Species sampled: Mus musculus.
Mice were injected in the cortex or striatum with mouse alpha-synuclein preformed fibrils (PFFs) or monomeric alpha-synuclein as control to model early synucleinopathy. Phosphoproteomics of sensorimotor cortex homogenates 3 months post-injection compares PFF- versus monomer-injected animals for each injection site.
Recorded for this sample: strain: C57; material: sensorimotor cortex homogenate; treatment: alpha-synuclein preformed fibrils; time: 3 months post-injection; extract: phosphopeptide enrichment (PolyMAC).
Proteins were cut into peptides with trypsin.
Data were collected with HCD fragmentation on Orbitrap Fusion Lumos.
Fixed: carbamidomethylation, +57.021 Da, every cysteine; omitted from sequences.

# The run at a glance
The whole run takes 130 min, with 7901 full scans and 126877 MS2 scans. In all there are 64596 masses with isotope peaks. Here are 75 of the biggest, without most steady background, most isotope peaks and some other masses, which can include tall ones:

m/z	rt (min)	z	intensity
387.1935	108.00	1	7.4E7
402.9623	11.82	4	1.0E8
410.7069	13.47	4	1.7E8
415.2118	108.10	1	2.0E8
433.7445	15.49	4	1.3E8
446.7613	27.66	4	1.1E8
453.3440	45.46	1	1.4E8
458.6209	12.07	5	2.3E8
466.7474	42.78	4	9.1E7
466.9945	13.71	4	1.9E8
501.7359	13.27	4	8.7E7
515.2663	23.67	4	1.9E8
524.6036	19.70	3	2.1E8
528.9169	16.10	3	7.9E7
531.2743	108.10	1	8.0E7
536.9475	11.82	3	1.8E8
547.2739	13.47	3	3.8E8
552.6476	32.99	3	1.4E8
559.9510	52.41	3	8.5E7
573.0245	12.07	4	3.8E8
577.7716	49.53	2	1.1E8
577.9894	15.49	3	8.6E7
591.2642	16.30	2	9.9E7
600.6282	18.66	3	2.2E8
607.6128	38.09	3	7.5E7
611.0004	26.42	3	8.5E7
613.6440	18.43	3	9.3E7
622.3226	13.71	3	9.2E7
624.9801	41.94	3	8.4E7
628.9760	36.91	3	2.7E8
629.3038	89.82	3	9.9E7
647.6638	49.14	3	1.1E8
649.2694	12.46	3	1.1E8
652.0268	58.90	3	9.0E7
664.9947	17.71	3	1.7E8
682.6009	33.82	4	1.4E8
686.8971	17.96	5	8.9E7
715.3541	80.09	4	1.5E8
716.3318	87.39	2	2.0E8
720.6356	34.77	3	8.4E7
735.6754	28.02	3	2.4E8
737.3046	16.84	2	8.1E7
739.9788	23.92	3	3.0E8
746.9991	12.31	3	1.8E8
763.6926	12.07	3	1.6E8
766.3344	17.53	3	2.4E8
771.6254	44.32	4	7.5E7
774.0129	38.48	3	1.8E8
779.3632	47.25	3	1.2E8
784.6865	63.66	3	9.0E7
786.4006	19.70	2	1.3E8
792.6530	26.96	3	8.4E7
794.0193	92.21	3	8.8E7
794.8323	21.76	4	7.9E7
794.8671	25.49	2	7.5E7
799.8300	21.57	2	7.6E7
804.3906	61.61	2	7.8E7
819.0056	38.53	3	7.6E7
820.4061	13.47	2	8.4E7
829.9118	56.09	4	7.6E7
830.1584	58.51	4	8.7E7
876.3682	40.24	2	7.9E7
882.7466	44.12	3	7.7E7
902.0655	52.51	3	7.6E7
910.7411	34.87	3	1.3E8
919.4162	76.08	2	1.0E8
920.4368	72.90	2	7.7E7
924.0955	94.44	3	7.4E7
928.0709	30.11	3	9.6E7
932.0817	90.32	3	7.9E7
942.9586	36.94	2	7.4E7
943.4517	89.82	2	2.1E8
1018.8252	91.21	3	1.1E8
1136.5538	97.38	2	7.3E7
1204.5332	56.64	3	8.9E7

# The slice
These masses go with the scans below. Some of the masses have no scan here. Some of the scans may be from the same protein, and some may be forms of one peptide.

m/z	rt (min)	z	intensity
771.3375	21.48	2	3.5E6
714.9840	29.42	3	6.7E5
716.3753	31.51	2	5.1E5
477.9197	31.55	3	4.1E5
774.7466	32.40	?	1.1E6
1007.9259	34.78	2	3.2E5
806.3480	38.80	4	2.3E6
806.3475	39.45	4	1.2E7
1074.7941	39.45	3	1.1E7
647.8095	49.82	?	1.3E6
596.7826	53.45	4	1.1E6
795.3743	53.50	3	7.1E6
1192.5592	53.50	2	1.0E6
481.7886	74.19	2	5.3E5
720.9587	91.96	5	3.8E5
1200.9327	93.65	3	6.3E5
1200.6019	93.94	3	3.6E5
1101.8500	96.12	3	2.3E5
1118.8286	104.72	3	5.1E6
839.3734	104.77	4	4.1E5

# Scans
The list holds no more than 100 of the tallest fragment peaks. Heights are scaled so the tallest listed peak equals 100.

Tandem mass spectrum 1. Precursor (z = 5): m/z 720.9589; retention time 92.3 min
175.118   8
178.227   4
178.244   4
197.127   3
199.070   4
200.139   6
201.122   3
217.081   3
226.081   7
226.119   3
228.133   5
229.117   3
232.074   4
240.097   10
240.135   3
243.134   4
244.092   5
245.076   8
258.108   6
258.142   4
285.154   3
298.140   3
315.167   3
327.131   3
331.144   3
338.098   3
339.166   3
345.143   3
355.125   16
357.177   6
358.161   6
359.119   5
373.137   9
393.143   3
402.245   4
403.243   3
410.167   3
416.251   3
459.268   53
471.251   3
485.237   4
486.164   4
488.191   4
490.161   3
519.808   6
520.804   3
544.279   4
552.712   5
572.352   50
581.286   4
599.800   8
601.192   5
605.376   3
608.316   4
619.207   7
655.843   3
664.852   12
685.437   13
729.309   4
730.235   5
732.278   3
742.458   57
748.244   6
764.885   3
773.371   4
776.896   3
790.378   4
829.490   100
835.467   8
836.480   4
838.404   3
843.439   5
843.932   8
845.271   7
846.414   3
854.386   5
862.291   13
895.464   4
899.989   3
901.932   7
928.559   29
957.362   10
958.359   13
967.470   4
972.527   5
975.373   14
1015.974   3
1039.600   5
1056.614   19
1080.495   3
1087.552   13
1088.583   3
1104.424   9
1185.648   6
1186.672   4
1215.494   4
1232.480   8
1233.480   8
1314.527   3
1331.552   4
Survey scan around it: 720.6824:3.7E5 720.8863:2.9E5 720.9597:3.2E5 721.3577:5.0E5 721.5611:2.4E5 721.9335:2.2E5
Ion assignments: 175.12 y1 +R; 605.38 y5; 835.47 y7 +TE; 972.53 y8 +H; 1087.55 y9 +N[Deamidated]; 544.28 y9^2+; 608.32 y10^2+ +Q; 664.85 y11^2+ +L; 843.44 y14^2+ +DEI; 232.07 b2 +AC; 331.14 b3 +V; 581.29 b5 +IH; 854.39 b8 +GTD; 967.47 b9 +L; 773.37 b14^2+; 901.93 b16^2+ +EQ; 1015.97 b18^2+ +ID; 1080.50 b19^2+ +E; 599.80 y10-NH3^2+; 655.84 y11-H2O^2+; 776.90 y13-H2O^2+
Peptide: ACVIHGTDLKDFTSEQIDEILQN[Deamidated]HTEIVFAR
How sure: 90%
Also possible: none

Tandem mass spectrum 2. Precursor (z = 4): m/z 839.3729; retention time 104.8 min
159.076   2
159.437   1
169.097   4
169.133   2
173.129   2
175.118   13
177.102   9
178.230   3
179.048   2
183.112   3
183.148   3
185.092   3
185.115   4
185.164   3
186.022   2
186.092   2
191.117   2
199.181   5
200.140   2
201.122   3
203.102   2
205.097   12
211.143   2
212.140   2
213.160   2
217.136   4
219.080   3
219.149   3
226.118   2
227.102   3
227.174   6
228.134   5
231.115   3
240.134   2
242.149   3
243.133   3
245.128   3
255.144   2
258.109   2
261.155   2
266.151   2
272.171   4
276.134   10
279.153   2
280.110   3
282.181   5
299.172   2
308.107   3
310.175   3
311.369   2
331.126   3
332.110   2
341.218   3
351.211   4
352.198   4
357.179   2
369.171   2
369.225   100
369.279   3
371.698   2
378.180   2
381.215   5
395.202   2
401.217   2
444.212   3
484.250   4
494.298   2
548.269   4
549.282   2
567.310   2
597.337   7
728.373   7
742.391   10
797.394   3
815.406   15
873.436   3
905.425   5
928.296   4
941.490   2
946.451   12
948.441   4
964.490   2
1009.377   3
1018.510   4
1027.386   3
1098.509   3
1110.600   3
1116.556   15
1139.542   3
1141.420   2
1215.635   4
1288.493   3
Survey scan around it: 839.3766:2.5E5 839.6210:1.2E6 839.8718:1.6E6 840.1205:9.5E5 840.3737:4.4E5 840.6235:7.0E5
Ion assignments: 175.12 y1 +R; 272.17 y2 +P; 369.23 y3 +P; 185.12 y3^2+; 484.25 y4 +D; 597.34 y5 +I; 299.17 y5^2+; 728.37 y6 +M; 815.41 y7 +S; 946.45 y8 +M; 1116.56 y10 +GL; 1215.64 y11 +V; 205.10 b2 +GF; 276.13 b3 +A; 1027.39 b9; 1141.42 b10 +N; 1288.49 b11 +F; 255.14 y2-NH3; 351.21 y3-H2O; 352.20 y3-NH3; 797.39 y7-H2O; 1098.51 y19-H2O^2+; 1009.38 b9-H2O; 177.10 a2; 185.09 TT-H2O internal; 200.14 NL-CO internal; 203.10 TT internal; 219.08 MS internal; 228.13 NL internal; 280.11 CF-CO internal; 308.11 CF internal; 331.13 TDN internal
Peptide: GFAFDCDDVNFTTDNLCFVGLMSMIDPPR
How sure: 99%
Also possible: none

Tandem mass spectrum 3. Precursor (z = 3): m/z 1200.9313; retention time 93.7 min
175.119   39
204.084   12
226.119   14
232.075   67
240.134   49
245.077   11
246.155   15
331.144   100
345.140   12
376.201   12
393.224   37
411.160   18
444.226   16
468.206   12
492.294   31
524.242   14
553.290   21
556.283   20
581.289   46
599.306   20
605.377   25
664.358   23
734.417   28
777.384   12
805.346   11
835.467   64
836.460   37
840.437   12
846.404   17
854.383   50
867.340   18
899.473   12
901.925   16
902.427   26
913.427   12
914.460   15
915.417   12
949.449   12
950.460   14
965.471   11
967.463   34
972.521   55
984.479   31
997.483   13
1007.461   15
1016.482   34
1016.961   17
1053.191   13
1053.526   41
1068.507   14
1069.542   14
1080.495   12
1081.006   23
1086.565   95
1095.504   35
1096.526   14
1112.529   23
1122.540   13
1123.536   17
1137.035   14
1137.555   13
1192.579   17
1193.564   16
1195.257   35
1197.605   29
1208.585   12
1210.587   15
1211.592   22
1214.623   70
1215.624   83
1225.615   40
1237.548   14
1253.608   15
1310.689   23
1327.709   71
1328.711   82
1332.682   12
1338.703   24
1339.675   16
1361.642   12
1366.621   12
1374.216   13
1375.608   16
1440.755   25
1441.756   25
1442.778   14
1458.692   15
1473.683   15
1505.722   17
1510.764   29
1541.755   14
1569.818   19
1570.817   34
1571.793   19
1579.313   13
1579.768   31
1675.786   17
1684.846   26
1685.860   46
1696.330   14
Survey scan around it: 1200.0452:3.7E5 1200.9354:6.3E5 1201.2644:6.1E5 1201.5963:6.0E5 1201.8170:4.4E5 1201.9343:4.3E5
Ion assignments: 175.12 y1 +R; 246.16 y2 +A; 393.22 y3 +F; 492.29 y4 +V; 605.38 y5 +I; 734.42 y6 +E; 835.47 y7 +T; 972.52 y8 +H; 1086.57 y9 +N; 1214.62 y10 +Q; 1327.71 y11 +L; 664.36 y11^2+; 1569.82 y13 +EI; 1684.85 y14 +D; 899.47 y15^2+ +I; 232.08 b2 +AC; 331.14 b3 +V; 444.23 b4 +I; 581.29 b5 +H; 854.38 b8 +GTD; 967.46 b9 +L; 1210.59 b11 +KD; 1458.69 b13 +FT; 901.93 b16^2+ +SEQ; 1080.50 b19^2+ +IDE; 1137.04 b20^2+ +I; 1193.56 b21^2+ +L; 376.20 y3-NH3; 1069.54 y9-NH3; 1197.61 y10-NH3; 599.31 y10-NH3^2+; 1310.69 y11-NH3; 949.45 b9-H2O; 1192.58 b11-H2O; 1007.46 b18-NH3^2+; 553.29 a5; 245.08 DE internal; 345.14 SEQ internal; 411.16 HGTD internal; 902.43 b16^2+ iso1; 950.46 b9-H2O iso1; 1211.59 b11 iso1; 1215.62 y10 iso1; 1328.71 y11 iso1; 1570.82 y13 iso1; 1685.86 y14 iso1
Peptide: ACVIHGTDLKDFTSEQIDEILQNHTEIVFAR via the M+1 peak
How sure: 75%
Also possible: ACVIHGTDLKDFTSEQ[Deamidated]IDEILQNHTEIVFAR, 10%; anything else, 15%
The 1 Da shift has two readings: isotope or deamidation.

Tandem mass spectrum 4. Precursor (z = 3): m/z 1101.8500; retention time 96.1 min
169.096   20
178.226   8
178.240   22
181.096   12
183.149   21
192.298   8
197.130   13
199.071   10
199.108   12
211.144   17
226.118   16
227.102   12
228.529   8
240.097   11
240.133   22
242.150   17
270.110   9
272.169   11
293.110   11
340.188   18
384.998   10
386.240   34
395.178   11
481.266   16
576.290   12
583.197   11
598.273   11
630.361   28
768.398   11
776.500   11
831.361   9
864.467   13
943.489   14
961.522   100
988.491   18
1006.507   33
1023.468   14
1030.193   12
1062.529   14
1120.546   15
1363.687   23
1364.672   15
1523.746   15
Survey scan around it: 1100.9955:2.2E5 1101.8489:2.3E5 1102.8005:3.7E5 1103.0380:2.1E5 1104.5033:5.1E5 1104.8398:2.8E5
Ion assignments: 386.24 y4; 630.36 y6 +PF; 864.47 y8 +PH; 961.52 y9 +P; 481.27 y9^2+; 1363.69 y13; 1523.75 y14 +C; 988.49 y18^2+; 240.13 PAA internal; 340.19 PLE internal; 576.29 PPHPF internal
Peptide: AS[Phospho]TDNEELLQFPLELCSDSLPPHPFPAAK
How sure: 55%
Also possible: AST[Phospho]DNEELLQFPLELCSDSLPPHPFPAAK, 30%
Positional isomers that this scan does not fully resolve.

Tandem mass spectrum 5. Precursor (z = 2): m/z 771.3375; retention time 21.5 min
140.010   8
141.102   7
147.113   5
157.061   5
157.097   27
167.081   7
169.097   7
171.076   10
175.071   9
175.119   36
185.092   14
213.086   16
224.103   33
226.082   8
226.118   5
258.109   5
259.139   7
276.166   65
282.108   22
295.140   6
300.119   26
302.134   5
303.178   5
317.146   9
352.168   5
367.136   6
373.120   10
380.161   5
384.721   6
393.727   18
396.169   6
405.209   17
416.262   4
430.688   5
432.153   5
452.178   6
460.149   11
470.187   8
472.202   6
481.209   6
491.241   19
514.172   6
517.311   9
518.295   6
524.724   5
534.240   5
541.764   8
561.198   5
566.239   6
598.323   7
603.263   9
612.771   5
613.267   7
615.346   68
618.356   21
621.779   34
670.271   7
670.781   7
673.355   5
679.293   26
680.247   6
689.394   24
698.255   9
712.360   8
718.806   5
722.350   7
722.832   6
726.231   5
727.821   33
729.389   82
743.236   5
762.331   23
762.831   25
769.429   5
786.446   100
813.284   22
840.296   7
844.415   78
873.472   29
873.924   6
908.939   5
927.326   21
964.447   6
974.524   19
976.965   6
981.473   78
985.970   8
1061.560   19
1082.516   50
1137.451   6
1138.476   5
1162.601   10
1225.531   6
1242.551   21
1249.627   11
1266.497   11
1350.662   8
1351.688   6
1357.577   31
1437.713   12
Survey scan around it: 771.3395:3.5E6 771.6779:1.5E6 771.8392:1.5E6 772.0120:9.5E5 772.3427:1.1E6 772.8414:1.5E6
Ion assignments: 175.12 y1 +R; 276.17 y2 +T; 405.21 y3 +E; 518.30 y4 +L; 615.35 y5 +P; 729.39 y6 +N; 844.42 y7 +D; 981.47 y8 +H; 491.24 y8^2+; 1082.52 y9 +T; 541.76 y9^2+; 1242.55 y10 +C; 621.78 y10^2+; 1357.58 y11 +D; 679.29 y11^2+; 727.82 y12^2+ +P; 185.09 b2 +SP; 300.12 b3 +D; 460.15 b4 +C; 561.20 b5 +T; 698.26 b6 +H; 813.28 b7 +D; 927.33 b8 +N; 1266.50 b11 +PLE; 259.14 y2-NH3; 598.32 y5-NH3; 712.36 y6-NH3; 964.45 y8-NH3; 1225.53 y10-NH3; 612.77 y10-H2O^2+; 613.27 y10-NH3^2+; 670.78 y11-NH3^2+; 167.08 b2-H2O; 282.11 b3-H2O; 680.25 b6-H2O; 157.10 a2; 432.15 a4; 762.33 p-H2O^2+; 213.09 PD internal; 367.14 HDN internal; 373.12 PDC internal; 514.17 DCTH internal; 762.83 p-H2O^2+ iso1
Peptide: SPDCTHDNPLETR
How sure: 99%
Also possible: none

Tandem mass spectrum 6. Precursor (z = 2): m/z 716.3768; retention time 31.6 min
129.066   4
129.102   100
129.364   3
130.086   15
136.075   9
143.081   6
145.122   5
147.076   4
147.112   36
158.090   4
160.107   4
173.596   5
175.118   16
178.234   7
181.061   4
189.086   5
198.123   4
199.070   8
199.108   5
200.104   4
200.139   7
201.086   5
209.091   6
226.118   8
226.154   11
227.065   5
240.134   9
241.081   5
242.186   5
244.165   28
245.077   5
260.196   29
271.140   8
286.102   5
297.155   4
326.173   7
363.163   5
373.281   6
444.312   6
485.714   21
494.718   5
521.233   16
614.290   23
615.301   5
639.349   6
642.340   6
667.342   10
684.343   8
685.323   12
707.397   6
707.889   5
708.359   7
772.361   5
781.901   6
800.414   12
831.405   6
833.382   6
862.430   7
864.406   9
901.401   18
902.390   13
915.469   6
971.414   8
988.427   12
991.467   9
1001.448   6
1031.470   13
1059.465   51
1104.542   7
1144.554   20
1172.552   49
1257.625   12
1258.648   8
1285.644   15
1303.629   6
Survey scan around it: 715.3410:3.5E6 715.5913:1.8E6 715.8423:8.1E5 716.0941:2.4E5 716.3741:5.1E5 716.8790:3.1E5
Ion assignments: 147.11 y1 +K; 260.20 y2 +L; 373.28 y3 +L; 444.31 y4 +A; 614.29 b6; 685.32 b7 +A; 772.36 b8 +S; 901.40 b9 +E; 988.43 b10 +S; 494.72 b10^2+; 1059.47 b11 +A; 1172.55 b12 +L; 1285.64 b13 +L; 129.10 y1-H2O; 130.09 y1-NH3; 242.19 y2-H2O; 915.47 y9-H2O; 1257.63 y13-H2O; 971.41 b10-NH3; 485.71 b10-H2O^2+; 521.23 b11-H2O^2+; 1031.47 a11; 1144.55 a12; 129.07 AG internal
Peptide: RDVAGDASESALLK
How sure: 99%
Also possible: none

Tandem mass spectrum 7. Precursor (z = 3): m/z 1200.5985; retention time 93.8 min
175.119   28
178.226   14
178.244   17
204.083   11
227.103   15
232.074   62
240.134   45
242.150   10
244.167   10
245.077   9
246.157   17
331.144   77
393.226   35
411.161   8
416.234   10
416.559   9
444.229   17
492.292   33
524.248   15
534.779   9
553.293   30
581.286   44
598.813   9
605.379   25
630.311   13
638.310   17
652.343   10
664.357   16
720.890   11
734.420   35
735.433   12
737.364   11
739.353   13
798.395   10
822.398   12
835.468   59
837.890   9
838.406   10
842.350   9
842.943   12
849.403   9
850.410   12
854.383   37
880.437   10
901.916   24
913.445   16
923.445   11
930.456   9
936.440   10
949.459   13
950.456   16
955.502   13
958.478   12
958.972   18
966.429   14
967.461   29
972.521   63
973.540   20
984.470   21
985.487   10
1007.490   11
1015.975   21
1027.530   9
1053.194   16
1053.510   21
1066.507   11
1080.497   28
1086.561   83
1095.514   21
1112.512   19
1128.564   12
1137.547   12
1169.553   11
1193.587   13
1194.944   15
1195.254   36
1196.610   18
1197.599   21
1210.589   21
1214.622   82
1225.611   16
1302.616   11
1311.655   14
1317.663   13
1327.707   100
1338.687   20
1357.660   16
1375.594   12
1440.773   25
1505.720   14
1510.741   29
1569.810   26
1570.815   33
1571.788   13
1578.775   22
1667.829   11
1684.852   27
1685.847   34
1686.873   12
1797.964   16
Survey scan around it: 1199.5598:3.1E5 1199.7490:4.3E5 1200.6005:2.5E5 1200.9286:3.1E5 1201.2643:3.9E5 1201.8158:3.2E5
Relative to scan 1, this peptide measures about 0.98 Da lighter. Recurring here: that scan's b9, b16^2+, b18^2+, b19^2+, y1, y5, y7 and y8. Moved by the same mass, divided by the ion's charge: scan 1's y9 to 1086.56, y11^2+ to 664.36, y14^2+ to 842.94.
Ion assignments: 175.12 y1 +R; 246.16 y2 +A; 393.23 y3 +F; 492.29 y4 +V; 605.38 y5 +I; 734.42 y6 +E; 835.47 y7 +T; 972.52 y8 +H; 1086.56 y9 +N; 1214.62 y10 +Q; 1327.71 y11 +L; 664.36 y11^2+; 1440.77 y12 +I; 720.89 y12^2+; 1569.81 y13 +E; 1684.85 y14 +D; 842.94 y14^2+; 1797.96 y15 +I; 1578.78 y27^2+; 232.07 b2 +AC; 331.14 b3 +V; 444.23 b4 +I; 581.29 b5 +H; 638.31 b6 +G; 739.35 b7 +T; 854.38 b8 +D; 967.46 b9 +L; 1210.59 b11 +KD; 1357.66 b12 +F; 837.89 b15^2+ +TSE; 901.92 b16^2+ +Q; 958.48 b17^2+ +I; 1015.98 b18^2+ +D; 1080.50 b19^2+ +E; 1193.59 b21^2+ +IL; 955.50 y8-NH3; 534.78 y9-H2O^2+; 1196.61 y10-H2O; 1197.60 y10-NH3; 598.81 y10-H2O^2+; 1667.83 y14-NH3; 949.46 b9-H2O; 204.08 a2; 416.23 a4; 553.29 a5; 1194.94 p-NH3^3+; 242.15 QI internal; 245.08 DE internal; 411.16 HGTD internal; 958.97 b17^2+ iso1; 1570.82 y13 iso1; 1685.85 y14 iso1
Peptide: ACVIHGTDLKDFTSEQIDEILQNHTEIVFAR
How sure: 99%
Also possible: none

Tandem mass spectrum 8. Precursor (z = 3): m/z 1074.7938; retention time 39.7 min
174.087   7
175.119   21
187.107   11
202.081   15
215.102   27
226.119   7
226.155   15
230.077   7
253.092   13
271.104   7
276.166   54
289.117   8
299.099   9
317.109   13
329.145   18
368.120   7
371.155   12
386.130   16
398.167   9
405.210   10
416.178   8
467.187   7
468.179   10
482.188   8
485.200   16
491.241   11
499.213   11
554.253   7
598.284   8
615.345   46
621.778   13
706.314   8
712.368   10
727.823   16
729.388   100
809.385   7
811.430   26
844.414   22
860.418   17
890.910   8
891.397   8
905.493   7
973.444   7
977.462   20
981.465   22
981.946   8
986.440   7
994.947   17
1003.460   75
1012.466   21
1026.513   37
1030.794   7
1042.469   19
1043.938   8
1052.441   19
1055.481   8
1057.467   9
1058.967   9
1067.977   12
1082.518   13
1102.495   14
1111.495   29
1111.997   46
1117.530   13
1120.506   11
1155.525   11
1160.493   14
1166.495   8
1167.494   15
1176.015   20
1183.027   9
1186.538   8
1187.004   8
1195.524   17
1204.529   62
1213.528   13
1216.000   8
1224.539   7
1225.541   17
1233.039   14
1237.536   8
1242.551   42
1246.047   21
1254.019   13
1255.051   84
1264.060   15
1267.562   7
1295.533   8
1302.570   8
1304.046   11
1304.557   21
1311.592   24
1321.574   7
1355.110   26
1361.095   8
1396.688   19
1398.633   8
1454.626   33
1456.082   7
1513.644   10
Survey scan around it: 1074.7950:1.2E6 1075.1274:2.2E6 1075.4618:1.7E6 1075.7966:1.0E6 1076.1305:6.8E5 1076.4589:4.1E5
Relative to scan 5, this peptide measures about 1680.70 Da heavier. Recurring here: that scan's y6, y7, y8, y8^2+, y9, y10, y10^2+ and y12^2+.
Ion assignments: 175.12 y1 +R; 276.17 y2 +T; 405.21 y3 +E; 615.35 y5 +PL; 729.39 y6 +N; 844.41 y7 +D; 981.47 y8 +H; 491.24 y8^2+; 1082.52 y9 +T; 1242.55 y10 +C; 621.78 y10^2+; 1454.63 y12 +PD; 727.82 y12^2+; 1052.44 y17^2+; 1160.49 y19^2+ +SE; 1304.05 y22^2+ +TGE; 215.10 b2 +VD; 329.15 b3 +N; 416.18 b4 +S; 712.37 y6-NH3; 1224.54 y10-H2O; 1225.54 y10-NH3; 890.91 y15-H3PO4^2+; 1003.46 y17-H3PO4^2+; 1043.94 y17-NH3^2+; 1067.98 y18-H3PO4^2+; 1111.50 y19-H3PO4^2+; 1176.02 y20-H3PO4^2+; 1216.00 y20-H2O^2+; 1204.53 y21-H3PO4^2+; 1255.05 y22-H3PO4^2+; 1311.59 y23-H3PO4^2+; 1355.11 y24-H3PO4^2+; 1398.63 y25-H3PO4^2+; 398.17 b4-H2O; 485.20 b5-H2O; 598.28 b6-H2O; 187.11 a2; 174.09 NS-CO internal; 202.08 NS internal; 226.12 PQ internal; 230.08 DN internal; 253.09 HD internal; 299.10 DNS-H2O internal; 317.11 DNS internal; 1112.00 y19-H3PO4^2+ iso1; 1304.56 y22^2+ iso1
Peptide: VDNSSLTGESEPQTRS[Phospho]PDCTHDNPLETR
How sure: 90%
Also possible: VDNSSLTGESEPQT[Phospho]RSPDCTHDNPLETR, 5%
Positional isomers that this scan does not fully resolve.

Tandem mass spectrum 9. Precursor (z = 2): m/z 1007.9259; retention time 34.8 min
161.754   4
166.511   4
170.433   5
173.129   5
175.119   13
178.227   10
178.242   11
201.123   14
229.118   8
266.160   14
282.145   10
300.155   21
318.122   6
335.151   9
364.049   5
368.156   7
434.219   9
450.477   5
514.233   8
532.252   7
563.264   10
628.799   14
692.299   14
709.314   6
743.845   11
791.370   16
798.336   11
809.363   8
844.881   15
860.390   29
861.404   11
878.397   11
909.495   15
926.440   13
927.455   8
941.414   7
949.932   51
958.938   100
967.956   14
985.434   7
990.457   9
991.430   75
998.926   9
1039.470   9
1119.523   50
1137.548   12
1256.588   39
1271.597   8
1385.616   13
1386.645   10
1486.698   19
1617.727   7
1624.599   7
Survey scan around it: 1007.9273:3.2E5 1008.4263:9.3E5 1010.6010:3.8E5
Ion assignments: 175.12 y1 +R; 335.15 y2 +C; 434.22 y3 +V; 563.26 y4 +E; 692.30 y5 +E; 791.37 y6 +V; 229.12 b2 +EV; 300.16 b3 +A; 532.25 b5 +MT; 798.34 b7 +EH; 926.44 b8 +K; 318.12 y2-NH3; 860.39 y7-H3PO4; 991.43 y8-H3PO4; 1119.52 y9-H3PO4; 1256.59 y10-H3PO4; 628.80 y10-H3PO4^2+; 1385.62 y11-H3PO4; 1486.70 y12-H3PO4; 743.85 y12-H3PO4^2+; 1617.73 y13-H3PO4; 809.36 y13-H3PO4^2+; 844.88 y14-H3PO4^2+; 282.15 b3-H2O; 514.23 b5-H2O; 1039.47 b9-H2O; 201.12 a2; 958.94 p-H3PO4^2+; 998.93 p-H2O^2+; 266.16 HK internal; 368.16 TEH internal
Peptide: EVAMTEHKMS[Phospho]VEEVCR
How sure: 99%
Also possible: none

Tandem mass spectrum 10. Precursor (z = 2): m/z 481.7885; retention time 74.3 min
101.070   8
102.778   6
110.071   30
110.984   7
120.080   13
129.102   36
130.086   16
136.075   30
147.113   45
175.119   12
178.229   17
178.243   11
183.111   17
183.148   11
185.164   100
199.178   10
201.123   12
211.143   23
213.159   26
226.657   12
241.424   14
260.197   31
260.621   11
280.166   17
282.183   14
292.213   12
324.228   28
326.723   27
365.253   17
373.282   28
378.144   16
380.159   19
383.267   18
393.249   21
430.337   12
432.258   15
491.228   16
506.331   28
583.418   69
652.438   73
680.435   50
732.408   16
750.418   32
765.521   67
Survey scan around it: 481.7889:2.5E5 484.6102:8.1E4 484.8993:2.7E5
Ion assignments: 147.11 y1 +K; 260.20 y2 +I; 373.28 y3 +I; 583.42 y5 +PL; 292.21 y5^2+; 750.42 y6 +S[Phospho]; 432.26 y7^2+ +L; 213.16 b2 +VL; 380.16 b3 +S[Phospho]; 129.10 y1-H2O; 130.09 y1-NH3; 652.44 y6-H3PO4; 732.41 y6-H2O; 326.72 y6-H3PO4^2+; 765.52 y7-H3PO4; 383.27 y7-H3PO4^2+; 282.18 b3-H3PO4; 185.16 a2; 183.15 PL-CO internal; 211.14 PL internal; 324.23 PLI internal; 378.14 LS[Phospho]P internal; 491.23 LS[Phospho]PL internal
Peptide: VLS[Phospho]PLIIK
How sure: 95%
Also possible: none

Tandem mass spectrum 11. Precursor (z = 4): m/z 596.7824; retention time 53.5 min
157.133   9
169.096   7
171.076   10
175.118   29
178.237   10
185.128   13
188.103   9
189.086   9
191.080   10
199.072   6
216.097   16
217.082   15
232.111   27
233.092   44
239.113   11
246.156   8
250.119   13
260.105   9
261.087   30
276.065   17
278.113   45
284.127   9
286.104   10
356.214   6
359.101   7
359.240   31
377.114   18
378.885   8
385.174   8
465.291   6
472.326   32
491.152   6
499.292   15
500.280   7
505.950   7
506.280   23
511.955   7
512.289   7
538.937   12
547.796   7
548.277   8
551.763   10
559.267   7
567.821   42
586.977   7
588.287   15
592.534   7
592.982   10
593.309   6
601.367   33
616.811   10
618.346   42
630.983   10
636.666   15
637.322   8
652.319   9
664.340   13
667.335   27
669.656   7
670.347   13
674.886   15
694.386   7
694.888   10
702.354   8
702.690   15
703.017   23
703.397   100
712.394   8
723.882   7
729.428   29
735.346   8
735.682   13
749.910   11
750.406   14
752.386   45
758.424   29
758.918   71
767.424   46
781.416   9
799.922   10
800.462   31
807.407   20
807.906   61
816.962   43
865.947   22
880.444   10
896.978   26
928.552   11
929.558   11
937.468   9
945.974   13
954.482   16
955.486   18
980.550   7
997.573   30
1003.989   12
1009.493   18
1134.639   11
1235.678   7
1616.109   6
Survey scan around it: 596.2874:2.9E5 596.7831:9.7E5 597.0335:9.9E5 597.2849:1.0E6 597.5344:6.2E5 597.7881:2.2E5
Ion assignments: 175.12 y1 +R; 246.16 y2 +A; 359.24 y3 +L; 472.33 y4 +I; 601.37 y5 +E; 729.43 y6 +Q; 800.46 y7 +A; 928.55 y8 +K; 548.28 y9^2+ +S[Phospho]; 616.81 y10^2+ +H; 667.34 y11^2+ +T; 723.88 y12^2+ +L; 752.39 y13^2+ +G; 865.95 y15^2+ +VQ; 945.97 y16^2+ +C; 630.98 y16^3+; 703.02 y18^3+ +TD; 278.11 b2 +YN; 712.39 y6-NH3; 356.21 y6-H2O^2+; 997.57 y9-H3PO4; 499.29 y9-H3PO4^2+; 1134.64 y10-H3PO4; 567.82 y10-H3PO4^2+; 1235.68 y11-H3PO4; 618.35 y11-H3PO4^2+; 674.89 y12-H3PO4^2+; 703.40 y13-H3PO4^2+; 767.42 y14-H3PO4^2+; 807.41 y14-H2O^2+; 807.91 y14-NH3^2+; 816.96 y15-H3PO4^2+; 896.98 y16-H3PO4^2+; 937.47 y16-NH3^2+; 954.48 y17-H3PO4^2+; 260.11 b2-H2O; 261.09 b2-NH3; 250.12 a2; 592.53 p-NH3^4+; 157.13 LA-CO internal; 185.13 LA internal; 188.10 NT-CO internal; 189.09 TD-CO internal; 199.07 TD-H2O internal; 216.10 NT internal; 217.08 TD internal; 239.11 TH internal; 276.07 DC internal; 359.10 TDC-H2O internal; 377.11 TDC internal; 491.15 NTDC internal; 929.56 y8 iso1
Peptide: YNTDCVQGLTHS[Phospho]KAQEILAR
How sure: 99%
Also possible: none

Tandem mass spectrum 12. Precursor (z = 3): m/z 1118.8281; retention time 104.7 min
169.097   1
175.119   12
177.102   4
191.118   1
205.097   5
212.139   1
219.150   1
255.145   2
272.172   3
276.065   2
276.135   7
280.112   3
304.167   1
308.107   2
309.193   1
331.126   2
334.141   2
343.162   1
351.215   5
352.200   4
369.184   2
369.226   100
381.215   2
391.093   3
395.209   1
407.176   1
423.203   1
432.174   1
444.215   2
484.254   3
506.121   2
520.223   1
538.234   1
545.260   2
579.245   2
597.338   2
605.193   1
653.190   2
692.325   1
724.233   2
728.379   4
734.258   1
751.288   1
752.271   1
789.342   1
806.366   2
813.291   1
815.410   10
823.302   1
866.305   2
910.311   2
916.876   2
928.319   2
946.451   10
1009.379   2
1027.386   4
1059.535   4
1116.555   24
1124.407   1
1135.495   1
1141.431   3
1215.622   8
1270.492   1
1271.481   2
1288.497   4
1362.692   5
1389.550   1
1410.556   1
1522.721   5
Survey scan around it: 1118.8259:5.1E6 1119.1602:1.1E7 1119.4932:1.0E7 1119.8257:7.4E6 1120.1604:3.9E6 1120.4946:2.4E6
The same neutral mass as scan 2, at another charge and at about the same time. Recurring here: scan 2's y3, y4, y5, y6, y7, y8, y10 and y11.
Ion assignments: 175.12 y1 +R; 272.17 y2 +P; 369.23 y3 +P; 484.25 y4 +D; 597.34 y5 +I; 728.38 y6 +M; 815.41 y7 +S; 946.45 y8 +M; 1059.54 y9 +L; 1116.56 y10 +G; 1215.62 y11 +V; 1362.69 y12 +F; 1522.72 y13 +C; 205.10 b2 +GF; 276.14 b3 +A; 423.20 b4 +F; 538.23 b5 +D; 813.29 b7 +CD; 928.32 b8 +D; 1027.39 b9 +V; 1141.43 b10 +N; 1288.50 b11 +F; 1389.55 b12 +T; 255.15 y2-NH3; 351.22 y3-H2O; 352.20 y3-NH3; 520.22 b5-H2O; 910.31 b8-H2O; 1009.38 b9-H2O; 1124.41 b10-NH3; 1270.49 b11-H2O; 1271.48 b11-NH3; 177.10 a2; 395.21 a4; 276.07 DC internal; 280.11 CF-CO internal; 304.17 FVG internal; 308.11 CF internal; 331.13 TDN internal; 334.14 AFD internal; 343.16 DNL internal; 391.09 DCD internal; 407.18 CFV internal; 432.17 TTDN internal; 506.12 DCDD internal
Peptide: GFAFDCDDVNFTTDNLCFVGLMSMIDPPR
How sure: 99%
Also possible: none

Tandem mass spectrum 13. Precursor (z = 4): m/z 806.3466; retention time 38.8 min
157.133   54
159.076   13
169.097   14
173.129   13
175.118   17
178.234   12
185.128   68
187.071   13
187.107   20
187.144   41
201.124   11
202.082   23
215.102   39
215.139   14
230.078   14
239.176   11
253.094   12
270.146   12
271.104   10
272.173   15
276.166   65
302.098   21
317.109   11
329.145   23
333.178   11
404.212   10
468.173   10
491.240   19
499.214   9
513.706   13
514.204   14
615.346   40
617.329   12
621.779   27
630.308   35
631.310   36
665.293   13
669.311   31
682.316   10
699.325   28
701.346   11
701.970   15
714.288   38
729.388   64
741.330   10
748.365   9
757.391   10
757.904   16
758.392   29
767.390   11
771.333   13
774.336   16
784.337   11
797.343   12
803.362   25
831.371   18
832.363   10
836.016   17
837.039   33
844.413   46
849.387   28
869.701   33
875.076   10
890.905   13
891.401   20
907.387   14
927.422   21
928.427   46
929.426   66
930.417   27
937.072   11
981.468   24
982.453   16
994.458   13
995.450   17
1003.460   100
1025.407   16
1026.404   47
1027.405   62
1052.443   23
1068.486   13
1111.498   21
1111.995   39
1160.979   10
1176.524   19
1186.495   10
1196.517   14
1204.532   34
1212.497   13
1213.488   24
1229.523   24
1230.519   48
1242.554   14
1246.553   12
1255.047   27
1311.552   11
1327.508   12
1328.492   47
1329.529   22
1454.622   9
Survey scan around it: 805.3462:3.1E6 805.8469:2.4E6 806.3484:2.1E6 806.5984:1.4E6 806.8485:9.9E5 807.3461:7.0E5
The same neutral mass as scan 8, in a different charge state. A modification may sit on another residue here, which would move the fragments between the two sites. Shared peaks include scan 8's y6, y7, y8, y8^2+, y10, y10^2+, y12 and y17^2+.
Ion assignments: 175.12 y1 +R; 276.17 y2 +T; 615.35 y5 +PLE; 729.39 y6 +N; 844.41 y7 +D; 981.47 y8 +H; 491.24 y8^2+; 1242.55 y10 +CT; 621.78 y10^2+; 1454.62 y12 +PD; 771.33 y13^2+ +S; 849.39 y14^2+ +R; 1052.44 y17^2+ +PQT[Phospho]; 701.97 y17^3+; 836.02 y21^3+; 869.70 y22^3+ +T; 907.39 y23^3+ +L; 215.10 b2 +VD; 329.15 b3 +N; 890.91 y15-H3PO4^2+; 1003.46 y17-H3PO4^2+; 1111.50 y19-H3PO4^2+; 1204.53 y21-H3PO4^2+; 1255.05 y22-H3PO4^2+; 699.33 b7-H2O; 187.11 a2; 317.11 DNS internal; 891.40 y15-H3PO4^2+ iso1; 1112.00 y19-H3PO4^2+ iso1
Peptide: VDNSSLTGESEPQT[Phospho]RSPDCTHDNPLETR
How sure: 75%
Also possible: VDNSSLTGESEPQTRS[Phospho]PDCTHDNPLETR, 20%
Positional isomers that this scan does not fully resolve.

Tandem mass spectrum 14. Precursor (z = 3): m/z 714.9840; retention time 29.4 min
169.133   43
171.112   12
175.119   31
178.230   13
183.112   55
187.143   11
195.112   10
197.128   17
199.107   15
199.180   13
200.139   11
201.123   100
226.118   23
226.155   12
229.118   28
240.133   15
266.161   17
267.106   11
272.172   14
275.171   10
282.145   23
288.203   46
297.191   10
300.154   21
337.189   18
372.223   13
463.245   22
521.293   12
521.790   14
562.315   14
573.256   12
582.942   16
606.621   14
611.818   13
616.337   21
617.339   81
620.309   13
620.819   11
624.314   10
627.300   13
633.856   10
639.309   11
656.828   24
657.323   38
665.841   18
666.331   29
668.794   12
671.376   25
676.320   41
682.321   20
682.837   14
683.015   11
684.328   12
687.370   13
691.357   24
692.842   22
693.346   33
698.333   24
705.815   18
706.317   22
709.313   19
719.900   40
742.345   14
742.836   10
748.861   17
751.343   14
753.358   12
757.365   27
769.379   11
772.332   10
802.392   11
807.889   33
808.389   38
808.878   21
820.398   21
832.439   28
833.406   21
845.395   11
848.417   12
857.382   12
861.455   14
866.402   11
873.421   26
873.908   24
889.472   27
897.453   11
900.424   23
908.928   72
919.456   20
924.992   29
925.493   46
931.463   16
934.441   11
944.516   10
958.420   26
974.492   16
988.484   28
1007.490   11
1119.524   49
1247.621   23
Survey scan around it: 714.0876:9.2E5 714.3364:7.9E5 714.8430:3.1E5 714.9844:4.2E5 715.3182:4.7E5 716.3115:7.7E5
Relative to scan 9, the neutral mass is about 128.09 Da heavier. The peaks in common include that scan's b2 and b3. Shifted by that mass: that scan's y2 to 463.25 (y3 here), y3 to 562.32 (y4 here), y4 to 691.36 (y5 here), y5 to 820.40 (y6 here).
Ion assignments: 463.25 y3 +CRK; 562.32 y4 +V; 691.36 y5 +E; 820.40 y6 +E; 229.12 b2 +EV; 300.15 b3 +A; 802.39 y6-H2O; 988.48 y8-H3PO4; 1119.52 y9-H3PO4; 1247.62 y10-H3PO4; 624.31 y10-H3PO4^2+; 692.84 y11-H3PO4^2+; 757.37 y12-H3PO4^2+; 807.89 y13-H3PO4^2+; 908.93 y15-H3PO4^2+; 282.15 b3-H2O; 201.12 a2; 682.32 p-H3PO4^3+; 709.31 p-NH3^3+; 693.35 y11-H3PO4^2+ iso1; 808.39 y13-H3PO4^2+ iso1
Peptide: EVAMTEHKMS[Phospho]VEEVCRK
How sure: 99%
Also possible: none

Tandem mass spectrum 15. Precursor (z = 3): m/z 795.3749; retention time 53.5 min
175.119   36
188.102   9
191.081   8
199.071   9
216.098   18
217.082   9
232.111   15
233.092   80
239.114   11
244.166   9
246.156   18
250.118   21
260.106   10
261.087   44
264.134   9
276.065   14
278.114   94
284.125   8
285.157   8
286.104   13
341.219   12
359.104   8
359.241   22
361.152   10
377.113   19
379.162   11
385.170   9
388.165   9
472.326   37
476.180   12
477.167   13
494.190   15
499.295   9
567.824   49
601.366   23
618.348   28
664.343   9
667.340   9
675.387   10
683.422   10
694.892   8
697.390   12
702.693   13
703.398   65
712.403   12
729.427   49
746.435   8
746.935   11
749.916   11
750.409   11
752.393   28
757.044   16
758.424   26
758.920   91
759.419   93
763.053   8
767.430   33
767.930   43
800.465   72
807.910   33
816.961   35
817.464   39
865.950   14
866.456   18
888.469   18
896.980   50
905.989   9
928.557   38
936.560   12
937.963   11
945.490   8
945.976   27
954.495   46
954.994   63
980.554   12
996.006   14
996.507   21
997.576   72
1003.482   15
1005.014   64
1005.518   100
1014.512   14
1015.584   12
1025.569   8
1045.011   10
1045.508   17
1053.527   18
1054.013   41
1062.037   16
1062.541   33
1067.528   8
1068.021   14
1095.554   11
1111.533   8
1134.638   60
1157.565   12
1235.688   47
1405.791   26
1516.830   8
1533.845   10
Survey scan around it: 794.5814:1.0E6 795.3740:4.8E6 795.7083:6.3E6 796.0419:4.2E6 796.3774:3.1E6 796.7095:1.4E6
Same neutral mass as scan 11, at another charge and at about the same time. The peaks in common include that scan's y5, y6, y7, y8, y11^2+, y13^2+, y15^2+ and y16^2+.
Ion assignments: 175.12 y1 +R; 246.16 y2 +A; 359.24 y3 +L; 472.33 y4 +I; 601.37 y5 +E; 729.43 y6 +Q; 800.47 y7 +A; 928.56 y8 +K; 1095.55 y9 +S[Phospho]; 667.34 y11^2+ +TH; 752.39 y13^2+ +GL; 865.95 y15^2+ +VQ; 945.98 y16^2+ +C; 1003.48 y17^2+ +D; 1054.01 y18^2+ +T; 278.11 b2 +YN; 379.16 b3 +T; 494.19 b4 +D; 712.40 y6-NH3; 997.58 y9-H3PO4; 499.30 y9-H3PO4^2+; 1134.64 y10-H3PO4; 567.82 y10-H3PO4^2+; 1235.69 y11-H3PO4; 618.35 y11-H3PO4^2+; 1405.79 y13-H3PO4; 703.40 y13-H3PO4^2+; 1533.85 y14-H3PO4; 767.43 y14-H3PO4^2+; 807.91 y14-NH3^2+; 816.96 y15-H3PO4^2+; 896.98 y16-H3PO4^2+; 954.50 y17-H3PO4^2+; 1005.01 y18-H3PO4^2+; 1045.01 y18-H2O^2+; 1045.51 y18-NH3^2+; 1062.04 y19-H3PO4^2+; 260.11 b2-H2O; 261.09 b2-NH3; 361.15 b3-H2O; 476.18 b4-H2O; 477.17 b4-NH3; 250.12 a2; 188.10 NT-CO internal; 199.07 TD-H2O internal; 216.10 NT internal; 217.08 TD internal; 239.11 TH internal; 276.07 DC internal; 285.16 VQG internal; 359.10 TDC-H2O internal; 377.11 TDC internal; 388.17 CVQ internal; 767.93 y14-H3PO4^2+ iso1; 817.46 y15-H3PO4^2+ iso1; 866.46 y15^2+ iso1; 954.99 y17-H3PO4^2+ iso1; 1005.52 y18-H3PO4^2+ iso1; 1062.54 y19-H3PO4^2+ iso1
Peptide: YNTDCVQGLTHS[Phospho]KAQEILAR
How sure: 99%
Also possible: none

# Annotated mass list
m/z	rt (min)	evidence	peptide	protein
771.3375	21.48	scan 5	SPDCTHDNPLETR	Atp1a3
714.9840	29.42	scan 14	EVAMTEHKMS[Phospho]VEEVCRK	Atp1a3
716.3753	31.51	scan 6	RDVAGDASESALLK	Atp1a3
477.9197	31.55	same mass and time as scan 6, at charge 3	RDVAGDASESALLK	Atp1a3
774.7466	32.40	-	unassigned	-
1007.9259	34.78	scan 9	EVAMTEHKMS[Phospho]VEEVCR	Atp1a3
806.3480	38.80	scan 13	VDNSSLTGESEPQT[Phospho]RSPDCTHDNPLETR (site uncertain)	Atp1a3
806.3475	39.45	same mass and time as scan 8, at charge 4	VDNSSLTGESEPQTRS[Phospho]PDCTHDNPLETR (site uncertain)	Atp1a3
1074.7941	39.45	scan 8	VDNSSLTGESEPQTRS[Phospho]PDCTHDNPLETR (site uncertain)	Atp1a3
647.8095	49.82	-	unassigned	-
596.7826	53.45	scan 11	YNTDCVQGLTHS[Phospho]KAQEILAR	Atp1a3
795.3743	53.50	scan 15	YNTDCVQGLTHS[Phospho]KAQEILAR	Atp1a3
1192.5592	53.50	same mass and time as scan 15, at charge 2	YNTDCVQGLTHS[Phospho]KAQEILAR	Atp1a3
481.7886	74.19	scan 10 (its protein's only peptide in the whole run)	VLS[Phospho]PLIIK	Rnf169 (rests on one peptide)
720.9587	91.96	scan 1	ACVIHGTDLKDFTSEQIDEILQN[Deamidated]HTEIVFAR	Atp1a3
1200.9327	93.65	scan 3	ACVIHGTDLKDFTSEQIDEILQNHTEIVFAR via the M+1 peak (uncertain)	Atp1a3
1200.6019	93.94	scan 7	ACVIHGTDLKDFTSEQIDEILQNHTEIVFAR	Atp1a3
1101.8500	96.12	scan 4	AS[Phospho]TDNEELLQFPLELCSDSLPPHPFPAAK (site uncertain)	C2cd5
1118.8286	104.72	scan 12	GFAFDCDDVNFTTDNLCFVGLMSMIDPPR	Atp1a3
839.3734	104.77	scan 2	GFAFDCDDVNFTTDNLCFVGLMSMIDPPR	Atp1a3

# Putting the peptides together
- Scans 1, 2, 3, 5, 6, 7, 8, 9, 11, 12, 13, 14 and 15: 8 peptides of Sodium/potassium-transporting ATPase subunit alpha-3 (Atp1a3, Q6PIC6). These scans cover residues 28-64, 203-230, 435-448, 558-586 and 652-682 of its 1013 residues.